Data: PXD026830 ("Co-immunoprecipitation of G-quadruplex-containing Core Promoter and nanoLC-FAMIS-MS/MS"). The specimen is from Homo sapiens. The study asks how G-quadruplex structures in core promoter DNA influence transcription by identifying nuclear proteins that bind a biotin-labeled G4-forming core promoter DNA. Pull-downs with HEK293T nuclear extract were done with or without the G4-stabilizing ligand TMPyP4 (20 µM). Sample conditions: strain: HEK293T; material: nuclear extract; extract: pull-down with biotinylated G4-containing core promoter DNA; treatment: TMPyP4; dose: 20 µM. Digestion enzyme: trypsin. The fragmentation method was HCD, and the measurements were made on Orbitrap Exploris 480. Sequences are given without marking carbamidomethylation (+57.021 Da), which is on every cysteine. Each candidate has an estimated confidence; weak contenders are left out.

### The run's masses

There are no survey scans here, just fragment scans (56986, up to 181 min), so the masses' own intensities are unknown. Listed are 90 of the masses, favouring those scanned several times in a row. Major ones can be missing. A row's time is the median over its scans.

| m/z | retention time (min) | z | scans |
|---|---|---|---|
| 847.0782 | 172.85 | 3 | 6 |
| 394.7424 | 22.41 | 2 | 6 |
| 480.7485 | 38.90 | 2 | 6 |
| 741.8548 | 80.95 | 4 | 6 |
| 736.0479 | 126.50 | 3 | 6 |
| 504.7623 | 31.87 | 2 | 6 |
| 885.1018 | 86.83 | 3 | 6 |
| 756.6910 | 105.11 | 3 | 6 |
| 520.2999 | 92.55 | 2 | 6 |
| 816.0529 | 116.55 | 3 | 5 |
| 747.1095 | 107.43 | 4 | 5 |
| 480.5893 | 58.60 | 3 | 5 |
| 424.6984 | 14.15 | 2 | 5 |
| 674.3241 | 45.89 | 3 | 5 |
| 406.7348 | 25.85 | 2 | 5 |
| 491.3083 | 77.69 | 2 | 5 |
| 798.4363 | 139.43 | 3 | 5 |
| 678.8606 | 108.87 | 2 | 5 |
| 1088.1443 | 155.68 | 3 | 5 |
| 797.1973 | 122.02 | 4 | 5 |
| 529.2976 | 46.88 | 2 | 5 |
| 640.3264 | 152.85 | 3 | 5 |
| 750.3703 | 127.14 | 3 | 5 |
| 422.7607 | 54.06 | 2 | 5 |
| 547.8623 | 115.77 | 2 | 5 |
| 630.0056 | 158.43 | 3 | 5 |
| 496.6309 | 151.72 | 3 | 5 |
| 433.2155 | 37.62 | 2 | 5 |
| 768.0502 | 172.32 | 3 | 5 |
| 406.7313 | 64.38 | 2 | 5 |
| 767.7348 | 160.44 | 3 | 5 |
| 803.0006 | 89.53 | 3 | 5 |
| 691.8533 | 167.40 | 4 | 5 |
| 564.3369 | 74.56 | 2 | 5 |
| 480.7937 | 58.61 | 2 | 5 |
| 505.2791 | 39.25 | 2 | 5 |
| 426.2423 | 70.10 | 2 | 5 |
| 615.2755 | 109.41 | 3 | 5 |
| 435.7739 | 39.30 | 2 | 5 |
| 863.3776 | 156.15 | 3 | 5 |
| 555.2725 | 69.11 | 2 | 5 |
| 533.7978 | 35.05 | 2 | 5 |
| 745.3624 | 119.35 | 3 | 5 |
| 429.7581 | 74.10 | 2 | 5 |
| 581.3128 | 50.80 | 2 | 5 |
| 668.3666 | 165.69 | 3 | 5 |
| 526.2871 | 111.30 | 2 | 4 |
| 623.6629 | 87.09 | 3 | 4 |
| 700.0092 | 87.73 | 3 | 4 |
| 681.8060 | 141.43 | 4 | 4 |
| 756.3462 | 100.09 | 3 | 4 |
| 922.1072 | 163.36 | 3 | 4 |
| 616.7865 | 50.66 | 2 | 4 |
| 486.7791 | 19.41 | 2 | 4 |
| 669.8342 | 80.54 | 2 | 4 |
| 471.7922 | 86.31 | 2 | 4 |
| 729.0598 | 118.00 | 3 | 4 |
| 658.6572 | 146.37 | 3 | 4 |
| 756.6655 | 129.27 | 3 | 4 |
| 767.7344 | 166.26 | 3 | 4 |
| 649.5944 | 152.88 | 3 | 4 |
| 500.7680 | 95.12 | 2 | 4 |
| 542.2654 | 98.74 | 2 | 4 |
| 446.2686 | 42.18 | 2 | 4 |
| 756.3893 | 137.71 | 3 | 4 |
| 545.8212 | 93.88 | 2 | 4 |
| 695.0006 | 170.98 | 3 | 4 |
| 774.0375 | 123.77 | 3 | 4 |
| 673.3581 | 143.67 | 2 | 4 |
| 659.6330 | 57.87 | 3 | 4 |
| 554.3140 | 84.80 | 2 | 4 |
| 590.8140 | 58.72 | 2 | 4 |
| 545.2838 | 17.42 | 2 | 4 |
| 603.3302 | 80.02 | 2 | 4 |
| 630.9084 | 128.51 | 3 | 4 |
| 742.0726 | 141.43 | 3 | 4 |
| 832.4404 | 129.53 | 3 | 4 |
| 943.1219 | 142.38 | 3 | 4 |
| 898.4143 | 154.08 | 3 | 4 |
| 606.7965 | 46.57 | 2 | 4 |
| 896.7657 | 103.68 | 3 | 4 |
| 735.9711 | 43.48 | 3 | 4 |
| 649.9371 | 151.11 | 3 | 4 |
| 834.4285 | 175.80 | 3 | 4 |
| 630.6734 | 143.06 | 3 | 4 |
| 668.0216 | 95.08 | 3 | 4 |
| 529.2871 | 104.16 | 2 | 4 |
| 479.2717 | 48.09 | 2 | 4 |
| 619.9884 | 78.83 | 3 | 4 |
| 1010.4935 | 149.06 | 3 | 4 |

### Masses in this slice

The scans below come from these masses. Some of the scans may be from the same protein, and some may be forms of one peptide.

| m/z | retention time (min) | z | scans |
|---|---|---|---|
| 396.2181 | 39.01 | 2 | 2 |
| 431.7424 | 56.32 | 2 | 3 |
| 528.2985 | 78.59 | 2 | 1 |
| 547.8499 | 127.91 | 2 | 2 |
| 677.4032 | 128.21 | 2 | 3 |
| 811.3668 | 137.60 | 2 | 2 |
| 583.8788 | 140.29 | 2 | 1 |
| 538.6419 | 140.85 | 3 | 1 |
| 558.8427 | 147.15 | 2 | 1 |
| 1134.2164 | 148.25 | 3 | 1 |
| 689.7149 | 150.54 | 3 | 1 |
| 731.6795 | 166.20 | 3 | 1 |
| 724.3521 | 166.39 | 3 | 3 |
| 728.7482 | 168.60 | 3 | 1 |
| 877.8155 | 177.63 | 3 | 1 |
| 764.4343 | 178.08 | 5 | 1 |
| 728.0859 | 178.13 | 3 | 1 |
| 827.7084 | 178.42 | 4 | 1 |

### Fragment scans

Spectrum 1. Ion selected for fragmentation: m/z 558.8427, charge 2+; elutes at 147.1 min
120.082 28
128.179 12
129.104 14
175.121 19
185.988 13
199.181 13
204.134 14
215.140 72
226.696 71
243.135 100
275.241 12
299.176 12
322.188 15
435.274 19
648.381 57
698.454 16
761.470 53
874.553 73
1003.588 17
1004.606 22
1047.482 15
Annotation: y1 +R at 175.121, y2 +F at 322.188, y3 +L at 435.274, y5 +NV at 648.381, y6 +L at 761.470, y7 +L at 874.553, y8 +E at 1003.588, b2 +LE at 243.135, a2 at 215.140, immonium F at 120.082
Rank 1: LELLNVLFR, 99%
From: Myb-binding protein 1A (MYBBP1A, Q9BQG0)

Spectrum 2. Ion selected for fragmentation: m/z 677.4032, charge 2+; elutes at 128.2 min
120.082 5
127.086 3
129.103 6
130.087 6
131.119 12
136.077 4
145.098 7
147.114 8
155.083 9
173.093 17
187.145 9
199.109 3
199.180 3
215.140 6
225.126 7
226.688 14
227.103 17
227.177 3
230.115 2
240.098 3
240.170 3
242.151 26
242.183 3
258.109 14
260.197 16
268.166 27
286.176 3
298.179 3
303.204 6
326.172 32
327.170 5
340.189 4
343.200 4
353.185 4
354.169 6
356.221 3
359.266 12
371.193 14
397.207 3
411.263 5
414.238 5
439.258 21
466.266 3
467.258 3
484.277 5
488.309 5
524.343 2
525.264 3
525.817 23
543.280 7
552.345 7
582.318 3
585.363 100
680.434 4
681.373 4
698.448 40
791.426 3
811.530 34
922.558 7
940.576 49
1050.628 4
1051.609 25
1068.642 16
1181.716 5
Annotation: y1 +K at 147.114, y2 +L at 260.197, y3 +V at 359.266, y4 +E at 488.309, y5 +P at 585.363, y6 +L at 698.448, y7 +I at 811.530, y8 +E at 940.576, y9 +Q at 1068.642, y10 +L at 1181.716, b2 +AT at 173.093, b3 +L at 286.176, b4 +Q at 414.238, b5 +E at 543.280, y1-H2O at 129.103, y1-NH3 at 130.087, y6-H2O at 680.434, y8-H2O at 922.558, y9-H2O at 1050.628, y9-NH3 at 1051.609, y9-H2O^2+ at 525.817, b2-H2O at 155.083, b3-H2O at 268.166, b4-NH3 at 397.207, b5-H2O at 525.264, a2 at 145.098, internal TL-CO at 187.145, internal PE-CO at 199.109, internal IL-CO at 199.180, internal TL at 215.140, internal PE at 227.103, internal IL at 227.177, internal QE-CO at 230.115, internal QE-H2O at 240.098, internal LQ at 242.151, internal QE at 258.109, internal PEV at 326.172, internal LPE at 340.189, internal TLQ at 343.200, internal LQE-H2O at 353.185, internal EIL at 356.221, internal LQE at 371.193, internal LPEV at 439.258, internal LQEI at 484.277
Rank 1: ATLQEILPEVLK, 99%
From: Myb-binding protein 1A (MYBBP1A, Q9BQG0)

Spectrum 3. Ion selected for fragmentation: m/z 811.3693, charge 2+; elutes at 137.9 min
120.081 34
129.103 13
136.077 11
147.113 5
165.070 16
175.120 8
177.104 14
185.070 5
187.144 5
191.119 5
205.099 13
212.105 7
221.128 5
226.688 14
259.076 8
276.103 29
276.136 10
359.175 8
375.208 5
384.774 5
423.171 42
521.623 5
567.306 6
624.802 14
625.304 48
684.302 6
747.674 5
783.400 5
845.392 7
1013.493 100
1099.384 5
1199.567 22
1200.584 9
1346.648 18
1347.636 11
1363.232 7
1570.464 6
Annotation: y1 +R at 175.120, y8 at 1013.493, y9 +W at 1199.567, y10 +F at 1346.648, b2 +M(ox)Q at 276.103, b3 +F at 423.171, b2-CH4SO at 212.105, b2-NH3 at 259.076, b3-CH4SO at 359.175, internal QF at 276.136, immonium F at 120.081, immonium Y at 136.077
Rank 1: M(ox)QFWPASYLCFR, 90%
From: Myb-binding protein 1A (MYBBP1A, Q9BQG0)

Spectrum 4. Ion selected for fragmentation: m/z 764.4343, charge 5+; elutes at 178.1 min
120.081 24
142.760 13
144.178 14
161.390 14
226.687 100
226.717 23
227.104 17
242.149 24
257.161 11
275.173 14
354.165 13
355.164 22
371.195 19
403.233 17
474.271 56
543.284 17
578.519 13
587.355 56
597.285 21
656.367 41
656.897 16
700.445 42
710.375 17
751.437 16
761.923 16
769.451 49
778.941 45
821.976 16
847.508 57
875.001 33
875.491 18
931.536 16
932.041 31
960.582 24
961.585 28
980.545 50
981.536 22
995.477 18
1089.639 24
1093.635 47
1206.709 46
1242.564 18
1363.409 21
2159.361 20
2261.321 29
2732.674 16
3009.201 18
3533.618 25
Annotation: y2 +QK at 275.173, y3 +Q at 403.233, y4 +A at 474.271, y5 +L at 587.355, y6 +L at 700.445, y7 +F at 847.508, y9 +EL at 1089.639, y13^2+ at 778.941, b5 at 543.284, b6 +I at 656.367, b7 +L at 769.451, b16^2+ at 875.001, b17^2+ +I at 931.536, y2-H2O at 257.161, y11-H2O^2+ at 656.897, b7-H2O at 751.437, internal PE at 227.104, internal LQ at 242.149, internal PEQ at 355.164, internal LQE at 371.195, internal PEQLEL at 710.375, immonium F at 120.081, b17^2+ isotope at 932.041
Rank 1: ATLQEILPEVLKADLNIILSSPEQLELFLLAQQK, 90%
From: Myb-binding protein 1A (MYBBP1A, Q9BQG0)

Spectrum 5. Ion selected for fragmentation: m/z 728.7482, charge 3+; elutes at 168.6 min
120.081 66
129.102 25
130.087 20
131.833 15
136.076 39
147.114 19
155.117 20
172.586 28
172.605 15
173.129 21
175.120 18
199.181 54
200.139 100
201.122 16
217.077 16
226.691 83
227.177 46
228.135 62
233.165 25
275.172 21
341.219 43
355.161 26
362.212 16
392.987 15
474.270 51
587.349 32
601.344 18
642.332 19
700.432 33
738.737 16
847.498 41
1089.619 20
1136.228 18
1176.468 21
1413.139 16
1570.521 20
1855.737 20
Relative to scan 4, this peptide measures about 1633.91 Da lighter. The peaks in common include scan 4's y2, y4, y5, y6, y7 and y9.
Annotation: y1 +K at 147.114, y2 +Q at 275.172, y4 +AQ at 474.270, y5 +L at 587.349, y6 +L at 700.432, y7 +F at 847.498, y9 +EL at 1089.619, b2 +NI at 228.135, b3 +I at 341.219, y1-H2O at 129.102, y1-NH3 at 130.087, a2 at 200.139, internal LS-CO at 173.129, internal II-CO at 199.181, internal LS at 201.122, internal II at 227.177, internal PEQ at 355.161, immonium F at 120.081
Rank 1: NIILSSPEQLELFLLAQQK, 99%
From: Myb-binding protein 1A (MYBBP1A, Q9BQG0)

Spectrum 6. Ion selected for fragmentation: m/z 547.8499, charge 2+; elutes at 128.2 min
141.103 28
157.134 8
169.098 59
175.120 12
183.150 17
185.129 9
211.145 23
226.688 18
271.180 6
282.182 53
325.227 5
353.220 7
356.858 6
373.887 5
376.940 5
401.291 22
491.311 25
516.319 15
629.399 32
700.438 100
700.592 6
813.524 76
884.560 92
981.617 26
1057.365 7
Annotation: y1 +R at 175.120, y3 +LL at 401.291, y4 +D at 516.319, y5 +L at 629.399, y6 +A at 700.438, y7 +I at 813.524, y8 +A at 884.560, y9 +P at 981.617, y9^2+ at 491.311, b2 +LP at 211.145, b3 +A at 282.182, y2-NH3 at 271.180, a2 at 183.150, internal PA-CO at 141.103, internal AI-CO at 157.134, internal PA at 169.098, internal AI at 185.129, internal PAIA at 353.220
Rank 1: LPAIALDLLR, 99%
From: Myb-binding protein 1A (MYBBP1A, Q9BQG0)

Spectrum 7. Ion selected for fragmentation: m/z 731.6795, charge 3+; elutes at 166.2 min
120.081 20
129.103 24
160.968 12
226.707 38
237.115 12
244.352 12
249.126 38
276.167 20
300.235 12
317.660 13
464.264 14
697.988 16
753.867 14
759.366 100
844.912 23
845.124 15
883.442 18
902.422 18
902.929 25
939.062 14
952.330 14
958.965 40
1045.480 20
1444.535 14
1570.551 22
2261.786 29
Annotation: y2 +TR at 276.167, y6 at 759.366, y13^2+ at 844.912, y14^2+ +D at 902.422, y15^2+ +L at 958.965, a2 at 249.126, immonium F at 120.081, y14^2+ isotope at 902.929
Rank 1: EFLDFFWDIAKPEQETR with a sodium ion in place of a proton (+21.982 Da); the site is not settled, 40%
From: Myb-binding protein 1A (MYBBP1A, Q9BQG0), if the peptide is right

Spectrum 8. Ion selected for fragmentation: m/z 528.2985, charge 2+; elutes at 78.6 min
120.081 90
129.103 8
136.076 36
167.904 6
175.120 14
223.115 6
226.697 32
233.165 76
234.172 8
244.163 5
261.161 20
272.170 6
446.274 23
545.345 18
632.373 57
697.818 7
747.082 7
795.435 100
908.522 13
Annotation: y1 +R at 175.120, y4 +GLT at 446.274, y5 +V at 545.345, y6 +S at 632.373, y7 +Y at 795.435, y8 +L at 908.522, b2 +FL at 261.161, a2 at 233.165, immonium F at 120.081, immonium Y at 136.076
Rank 1: FLYSVGLTR, 99%
From: Transcription termination factor 1, mitochondrial (MTERF1, Q99551)

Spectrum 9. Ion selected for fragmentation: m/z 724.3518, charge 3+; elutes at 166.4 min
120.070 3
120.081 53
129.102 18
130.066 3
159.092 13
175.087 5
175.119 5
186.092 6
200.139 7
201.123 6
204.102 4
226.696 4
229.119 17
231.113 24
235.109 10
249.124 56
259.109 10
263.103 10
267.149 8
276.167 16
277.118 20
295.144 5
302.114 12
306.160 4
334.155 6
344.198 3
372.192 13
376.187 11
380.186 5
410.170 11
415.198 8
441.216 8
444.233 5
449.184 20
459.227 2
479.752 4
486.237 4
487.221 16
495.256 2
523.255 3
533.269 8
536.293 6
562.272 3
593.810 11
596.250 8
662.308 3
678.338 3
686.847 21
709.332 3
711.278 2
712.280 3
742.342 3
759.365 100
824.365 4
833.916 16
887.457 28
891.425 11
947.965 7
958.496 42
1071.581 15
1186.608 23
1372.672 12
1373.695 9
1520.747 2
Annotation: y1 +R at 175.119, y2 +T at 276.167, y4 +QE at 533.269, y5 +E at 662.308, y6 +P at 759.365, y6^2+ at 380.186, y7 +K at 887.457, y7^2+ at 444.233, y8 +A at 958.496, y8^2+ at 479.752, y9 +I at 1071.581, y9^2+ at 536.293, y10 +D at 1186.608, y10^2+ at 593.810, y11^2+ +W at 686.847, y13^2+ +FF at 833.916, y14^2+ +D at 891.425, y15^2+ +L at 947.965, b2 +EF at 277.118, y6-NH3 at 742.342, y11-NH3^2+ at 678.338, b2-H2O at 259.109, b3-H2O at 372.192, b4-H2O at 487.221, a2 at 249.124, internal AK at 200.139, internal LD-CO at 201.123, internal LD at 229.119, internal DF-CO at 235.109, internal DF at 263.103, internal FF-CO at 267.149, internal FF at 295.144, internal WD at 302.114, internal FW-CO at 306.160, internal FW at 334.155, internal FLD at 376.187, internal DFF at 410.170, internal WDI at 415.198, internal FWD at 449.184, internal WDIA at 486.237, internal FLDF at 523.255, internal DFFW at 596.250, immonium F at 120.081, immonium W at 159.092
Rank 1: EFLDFFWDIAKPEQETR, 99%
From: Myb-binding protein 1A (MYBBP1A, Q9BQG0)

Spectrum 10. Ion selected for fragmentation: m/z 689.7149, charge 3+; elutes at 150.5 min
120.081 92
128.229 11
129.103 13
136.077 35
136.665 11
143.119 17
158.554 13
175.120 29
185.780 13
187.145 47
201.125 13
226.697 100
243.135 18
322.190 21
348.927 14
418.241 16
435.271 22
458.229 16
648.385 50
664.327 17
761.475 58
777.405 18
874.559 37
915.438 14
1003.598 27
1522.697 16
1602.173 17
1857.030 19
Against scan 1, this peptide measures about 950.45 Da heavier. Shared peaks include scan 1's y1, y2, y3, y5, y6, y7 and y8.
Annotation: y1 +R at 175.120, y2 +F at 322.190, y3 +L at 435.271, y5 +NV at 648.385, y6 +L at 761.475, y7 +L at 874.559, y8 +E at 1003.598, b6 at 664.327, b7 +L at 777.405, y3-NH3 at 418.241, internal LS at 201.125, internal LE at 243.135, immonium F at 120.081
Rank 1: AQHQQALSSLELLNVLFR, 99%
From: Myb-binding protein 1A (MYBBP1A, Q9BQG0)

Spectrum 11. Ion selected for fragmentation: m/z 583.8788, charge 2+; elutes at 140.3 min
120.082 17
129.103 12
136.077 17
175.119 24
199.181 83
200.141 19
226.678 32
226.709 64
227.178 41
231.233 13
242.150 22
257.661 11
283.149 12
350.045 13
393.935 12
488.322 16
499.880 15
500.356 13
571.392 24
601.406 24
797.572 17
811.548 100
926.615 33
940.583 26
Annotation: y1 +R at 175.119, y4 +SII at 488.322, y5 +L at 601.406, y7 +PL at 811.548, y8 +E at 940.583, b2 +LL at 227.178, a2 at 199.181
Rank 1: LLEPLLSIIR, 99%
From: Myb-binding protein 1A (MYBBP1A, Q9BQG0)

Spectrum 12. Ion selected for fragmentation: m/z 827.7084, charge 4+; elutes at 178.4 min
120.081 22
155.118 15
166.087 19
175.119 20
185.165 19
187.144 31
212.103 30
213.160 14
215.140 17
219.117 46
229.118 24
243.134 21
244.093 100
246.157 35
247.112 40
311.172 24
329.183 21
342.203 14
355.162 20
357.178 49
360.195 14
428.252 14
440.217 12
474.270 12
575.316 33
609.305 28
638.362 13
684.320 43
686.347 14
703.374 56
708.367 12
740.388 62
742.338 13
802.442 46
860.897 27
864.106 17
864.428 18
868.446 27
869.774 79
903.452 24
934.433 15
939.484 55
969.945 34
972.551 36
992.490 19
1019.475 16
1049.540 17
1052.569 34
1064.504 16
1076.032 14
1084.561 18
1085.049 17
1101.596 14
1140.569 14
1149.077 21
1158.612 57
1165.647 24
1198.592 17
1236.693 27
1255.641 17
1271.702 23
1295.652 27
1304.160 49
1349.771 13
Annotation: y1 +R at 175.119, y6 at 740.388, y7 +Q at 868.446, y8 +A at 939.484, y9 +L at 1052.569, y10 +L at 1165.647, y11 +A at 1236.693, y12 +L at 1349.771, y28^4+ at 802.442, b2 +TI at 215.140, b6 at 684.320, b9 +PPW at 1064.504, a2 at 187.144, internal EVL at 342.203, internal PQE at 355.162, internal PPWVE at 609.305, internal PPWVEV at 708.367
Rank 1: TIDPQEPPWVEVLVEILLALLAQPSHLMR, 90%
From: Myb-binding protein 1A (MYBBP1A, Q9BQG0)

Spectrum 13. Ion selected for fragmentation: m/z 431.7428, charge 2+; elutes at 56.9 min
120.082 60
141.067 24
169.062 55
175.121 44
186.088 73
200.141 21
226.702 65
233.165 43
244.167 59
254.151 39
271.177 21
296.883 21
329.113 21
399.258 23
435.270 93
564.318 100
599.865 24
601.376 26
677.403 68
Annotation: y1 +R at 175.121, y3 +FL at 435.270, y4 +E at 564.318, y5 +I at 677.403, b2 +AN at 186.088, b2-NH3 at 169.062, a3 at 271.177, immonium F at 120.082
Rank 1: ANIEFLR, 98%
From: Transcription termination factor 1, mitochondrial (MTERF1, Q99551)

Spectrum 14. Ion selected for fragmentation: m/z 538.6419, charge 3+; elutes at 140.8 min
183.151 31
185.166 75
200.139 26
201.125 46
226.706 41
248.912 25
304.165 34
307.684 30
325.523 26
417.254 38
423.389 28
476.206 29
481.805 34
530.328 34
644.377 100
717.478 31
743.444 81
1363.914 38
Annotation: y2 +ER at 304.165, y3 +L at 417.254, y4 +I at 530.328, y5 +N at 644.377, y6 +V at 743.444, a2 at 185.166, internal VT at 201.125
Rank 1: IVTSDLEIVNILER, 90%
From: Transcription termination factor 1, mitochondrial (MTERF1, Q99551)

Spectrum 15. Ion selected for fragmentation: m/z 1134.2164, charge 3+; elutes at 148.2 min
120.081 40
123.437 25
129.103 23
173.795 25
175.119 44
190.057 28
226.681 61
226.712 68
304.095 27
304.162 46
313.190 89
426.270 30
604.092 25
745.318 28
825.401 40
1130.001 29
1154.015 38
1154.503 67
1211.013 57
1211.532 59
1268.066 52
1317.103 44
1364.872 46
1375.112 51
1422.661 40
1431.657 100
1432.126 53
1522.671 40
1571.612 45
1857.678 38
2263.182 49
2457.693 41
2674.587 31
Annotation: y1 +R at 175.119, y2 +E at 304.162, y20^2+ at 1154.503, y21^2+ +N at 1211.532, y22^2+ +L at 1268.066, y24^2+ +DV at 1375.112, y25^2+ +L at 1431.657, b3 +ALQ at 313.190, b4 +L at 426.270, y25-H2O^2+ at 1422.661
Rank 1: ALQLILDVLNPETSEDEN(deam)DRVVVTDDSDER, 35% or ALQLILDVLN(deam)PETSEDENDRVVVTDDSDER, 35%
From: Myb-binding protein 1A (MYBBP1A, Q9BQG0), if the peptide is right

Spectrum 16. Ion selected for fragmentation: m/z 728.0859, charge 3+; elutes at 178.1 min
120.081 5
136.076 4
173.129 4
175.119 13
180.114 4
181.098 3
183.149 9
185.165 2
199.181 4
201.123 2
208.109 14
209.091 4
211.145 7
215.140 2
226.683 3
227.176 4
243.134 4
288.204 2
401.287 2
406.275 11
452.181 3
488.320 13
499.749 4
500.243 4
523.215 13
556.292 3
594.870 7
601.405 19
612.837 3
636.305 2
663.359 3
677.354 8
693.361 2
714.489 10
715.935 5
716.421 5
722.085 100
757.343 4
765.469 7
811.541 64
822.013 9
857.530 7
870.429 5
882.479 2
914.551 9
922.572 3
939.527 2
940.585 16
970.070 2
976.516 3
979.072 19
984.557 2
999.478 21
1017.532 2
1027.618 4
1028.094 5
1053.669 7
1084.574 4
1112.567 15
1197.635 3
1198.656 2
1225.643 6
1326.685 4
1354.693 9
Compared with scan 11, this peptide measures about 1015.49 Da heavier. Shared peaks include that scan's y1, y4, y5, y7 and y8.
Annotation: y1 +R at 175.119, y2 +I at 288.204, y3 +I at 401.287, y4 +S at 488.320, y5 +L at 601.405, y6 +L at 714.489, y7 +P at 811.541, y7^2+ at 406.275, y8 +E at 940.585, y9 +L at 1053.669, y12^2+ +LE(na)L at 715.935, y13^2+ +V at 765.469, y14^2+ +L at 822.013, y15^2+ +A at 857.530, y16^2+ +N at 914.551, y17^2+ +E at 979.072, y8-H2O at 922.572, y17-H2O^2+ at 970.070, b2-H2O at 208.109, b2-NH3 at 209.091, b4-NH3 at 452.181, b5-NH3 at 523.215, b6-NH3 at 636.305, b9-NH3 at 999.478, b10-NH3 at 1112.567, b11-NH3 at 1225.643, b12-NH3 at 1354.693, parent-H2O^3+ at 722.085, internal LS-CO at 173.129, internal PL-CO at 183.149, internal LL-CO at 199.181, internal LS at 201.123, internal PL at 211.145, internal LE-CO at 215.140, internal LL at 227.176, internal LE at 243.134
Rank 1: QPENALVLELLEPLLSIIR, carrying a sodium ion in place of a proton (+21.982 Da) at an undetermined site, 90%
From: Myb-binding protein 1A (MYBBP1A, Q9BQG0)

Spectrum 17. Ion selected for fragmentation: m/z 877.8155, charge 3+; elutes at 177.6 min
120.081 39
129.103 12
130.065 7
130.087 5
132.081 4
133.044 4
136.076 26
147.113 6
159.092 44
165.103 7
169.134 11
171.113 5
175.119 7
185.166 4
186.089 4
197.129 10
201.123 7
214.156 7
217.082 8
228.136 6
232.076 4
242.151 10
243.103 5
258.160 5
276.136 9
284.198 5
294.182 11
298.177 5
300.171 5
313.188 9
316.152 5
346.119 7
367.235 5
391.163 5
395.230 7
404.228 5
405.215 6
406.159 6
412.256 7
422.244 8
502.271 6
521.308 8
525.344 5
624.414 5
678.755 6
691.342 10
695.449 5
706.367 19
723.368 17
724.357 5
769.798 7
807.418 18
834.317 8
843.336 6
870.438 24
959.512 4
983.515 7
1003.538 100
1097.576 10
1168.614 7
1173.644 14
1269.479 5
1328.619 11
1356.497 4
Annotation: y1 +R at 175.119, y5 at 706.367, y6 +T at 807.418, y8 +PV at 1003.538, y8^2+ at 502.271, y10 +GL at 1173.644, b2 +QL at 242.151, b3 +A at 313.188, b4 +V at 412.256, b5 +L at 525.344, b6 +V at 624.414, b7 +A at 695.449, b4-NH3 at 395.230, a2 at 214.156, internal PV-CO at 169.134, internal AV at 171.113, internal QG at 186.089, internal PV at 197.129, internal VT at 201.123, internal LAV at 284.198, internal PVT at 298.177, internal GLPV at 367.235, internal VAFS at 405.215, immonium F at 120.081, immonium W at 159.092
Rank 1: QLAVLVAFSSVTNQGLPVTPTFWR, 90%
From: Myb-binding protein 1A (MYBBP1A, Q9BQG0)
Another precursor seems to contribute: FQDMMGHGSDYSLSEVLWVCANLFSDVQFK (4+, m/z 878.40): y1 at 147.113, b2 at 276.136, y2 at 294.182, b3 at 391.163, y3 at 422.244, y4 at 521.308, y6 at 723.368, y7 at 870.438, b11 at 1269.479, b12 at 1356.497

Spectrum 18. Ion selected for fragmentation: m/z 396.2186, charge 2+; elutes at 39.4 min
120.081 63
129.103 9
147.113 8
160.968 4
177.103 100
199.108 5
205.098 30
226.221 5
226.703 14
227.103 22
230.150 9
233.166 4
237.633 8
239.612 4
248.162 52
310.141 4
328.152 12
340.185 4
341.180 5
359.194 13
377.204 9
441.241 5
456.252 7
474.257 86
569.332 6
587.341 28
Annotation: y1 +K at 147.113, y2 +T at 248.162, y3 +E at 377.204, y4 +P at 474.257, y4^2+ at 237.633, y5 +L at 587.341, b2 +GF at 205.098, y1-H2O at 129.103, y2-H2O at 230.150, y3-H2O at 359.194, y4-H2O at 456.252, y5-H2O at 569.332, a2 at 177.103, internal PE-CO at 199.108, internal PE at 227.103, internal PET-H2O at 310.141, internal PET at 328.152, internal LPE at 340.185, immonium F at 120.081
Rank 1: GFLPETK, 99%
From: Myb-binding protein 1A (MYBBP1A, Q9BQG0)

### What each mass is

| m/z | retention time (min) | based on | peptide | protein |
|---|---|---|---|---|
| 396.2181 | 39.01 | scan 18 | GFLPETK | MYBBP1A |
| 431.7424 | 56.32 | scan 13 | ANIEFLR | MTERF1 |
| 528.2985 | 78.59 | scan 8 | FLYSVGLTR | MTERF1 |
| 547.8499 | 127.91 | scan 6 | LPAIALDLLR | MYBBP1A |
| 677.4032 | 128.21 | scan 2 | ATLQEILPEVLK | MYBBP1A |
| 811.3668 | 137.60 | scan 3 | M(ox)QFWPASYLCFR | MYBBP1A |
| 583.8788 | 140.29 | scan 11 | LLEPLLSIIR | MYBBP1A |
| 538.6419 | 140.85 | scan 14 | IVTSDLEIVNILER | MTERF1 |
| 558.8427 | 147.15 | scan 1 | LELLNVLFR | MYBBP1A |
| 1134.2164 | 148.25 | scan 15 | ALQLILDVLNPETSEDEN(deam)DRVVVTDDSDER (only a guess) | MYBBP1A, if the peptide is right |
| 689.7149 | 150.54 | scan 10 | AQHQQALSSLELLNVLFR | MYBBP1A |
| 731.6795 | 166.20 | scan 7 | EFLDFFWDIAKPEQETR and a sodium ion in place of a proton (+21.982 Da), position not fixed by the fragments (only a guess) | MYBBP1A, if the peptide is right |
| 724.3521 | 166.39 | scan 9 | EFLDFFWDIAKPEQETR | MYBBP1A |
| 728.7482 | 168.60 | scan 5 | NIILSSPEQLELFLLAQQK | MYBBP1A |
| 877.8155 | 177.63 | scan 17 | QLAVLVAFSSVTNQGLPVTPTFWR | MYBBP1A |
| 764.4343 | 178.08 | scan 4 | ATLQEILPEVLKADLNIILSSPEQLELFLLAQQK | MYBBP1A |
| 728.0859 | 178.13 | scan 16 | QPENALVLELLEPLLSIIR and a sodium ion in place of a proton (+21.982 Da), position not fixed by the fragments | MYBBP1A |
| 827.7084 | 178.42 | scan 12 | TIDPQEPPWVEVLVEILLALLAQPSHLMR | MYBBP1A |

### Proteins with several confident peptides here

- Scans 1, 2, 3, 4, 5, 6, 9, 10, 11, 12, 16, 17 and 18: 13 peptides of Myb-binding protein 1A (MYBBP1A, Q9BQG0). These scans cover residues 34-50, 191-224, 264-273, 296-307, 370-393, 639-667, 839-857, 1077-1094 and 1173-1179 of its 1328 residues. Scans 7 and 15 may belong here too.
- Scans 8, 13 and 14: 3 peptides of Transcription termination factor 1, mitochondrial (MTERF1, Q99551). These scans cover residues 149-162, 182-190 and 254-260 of its 399 residues.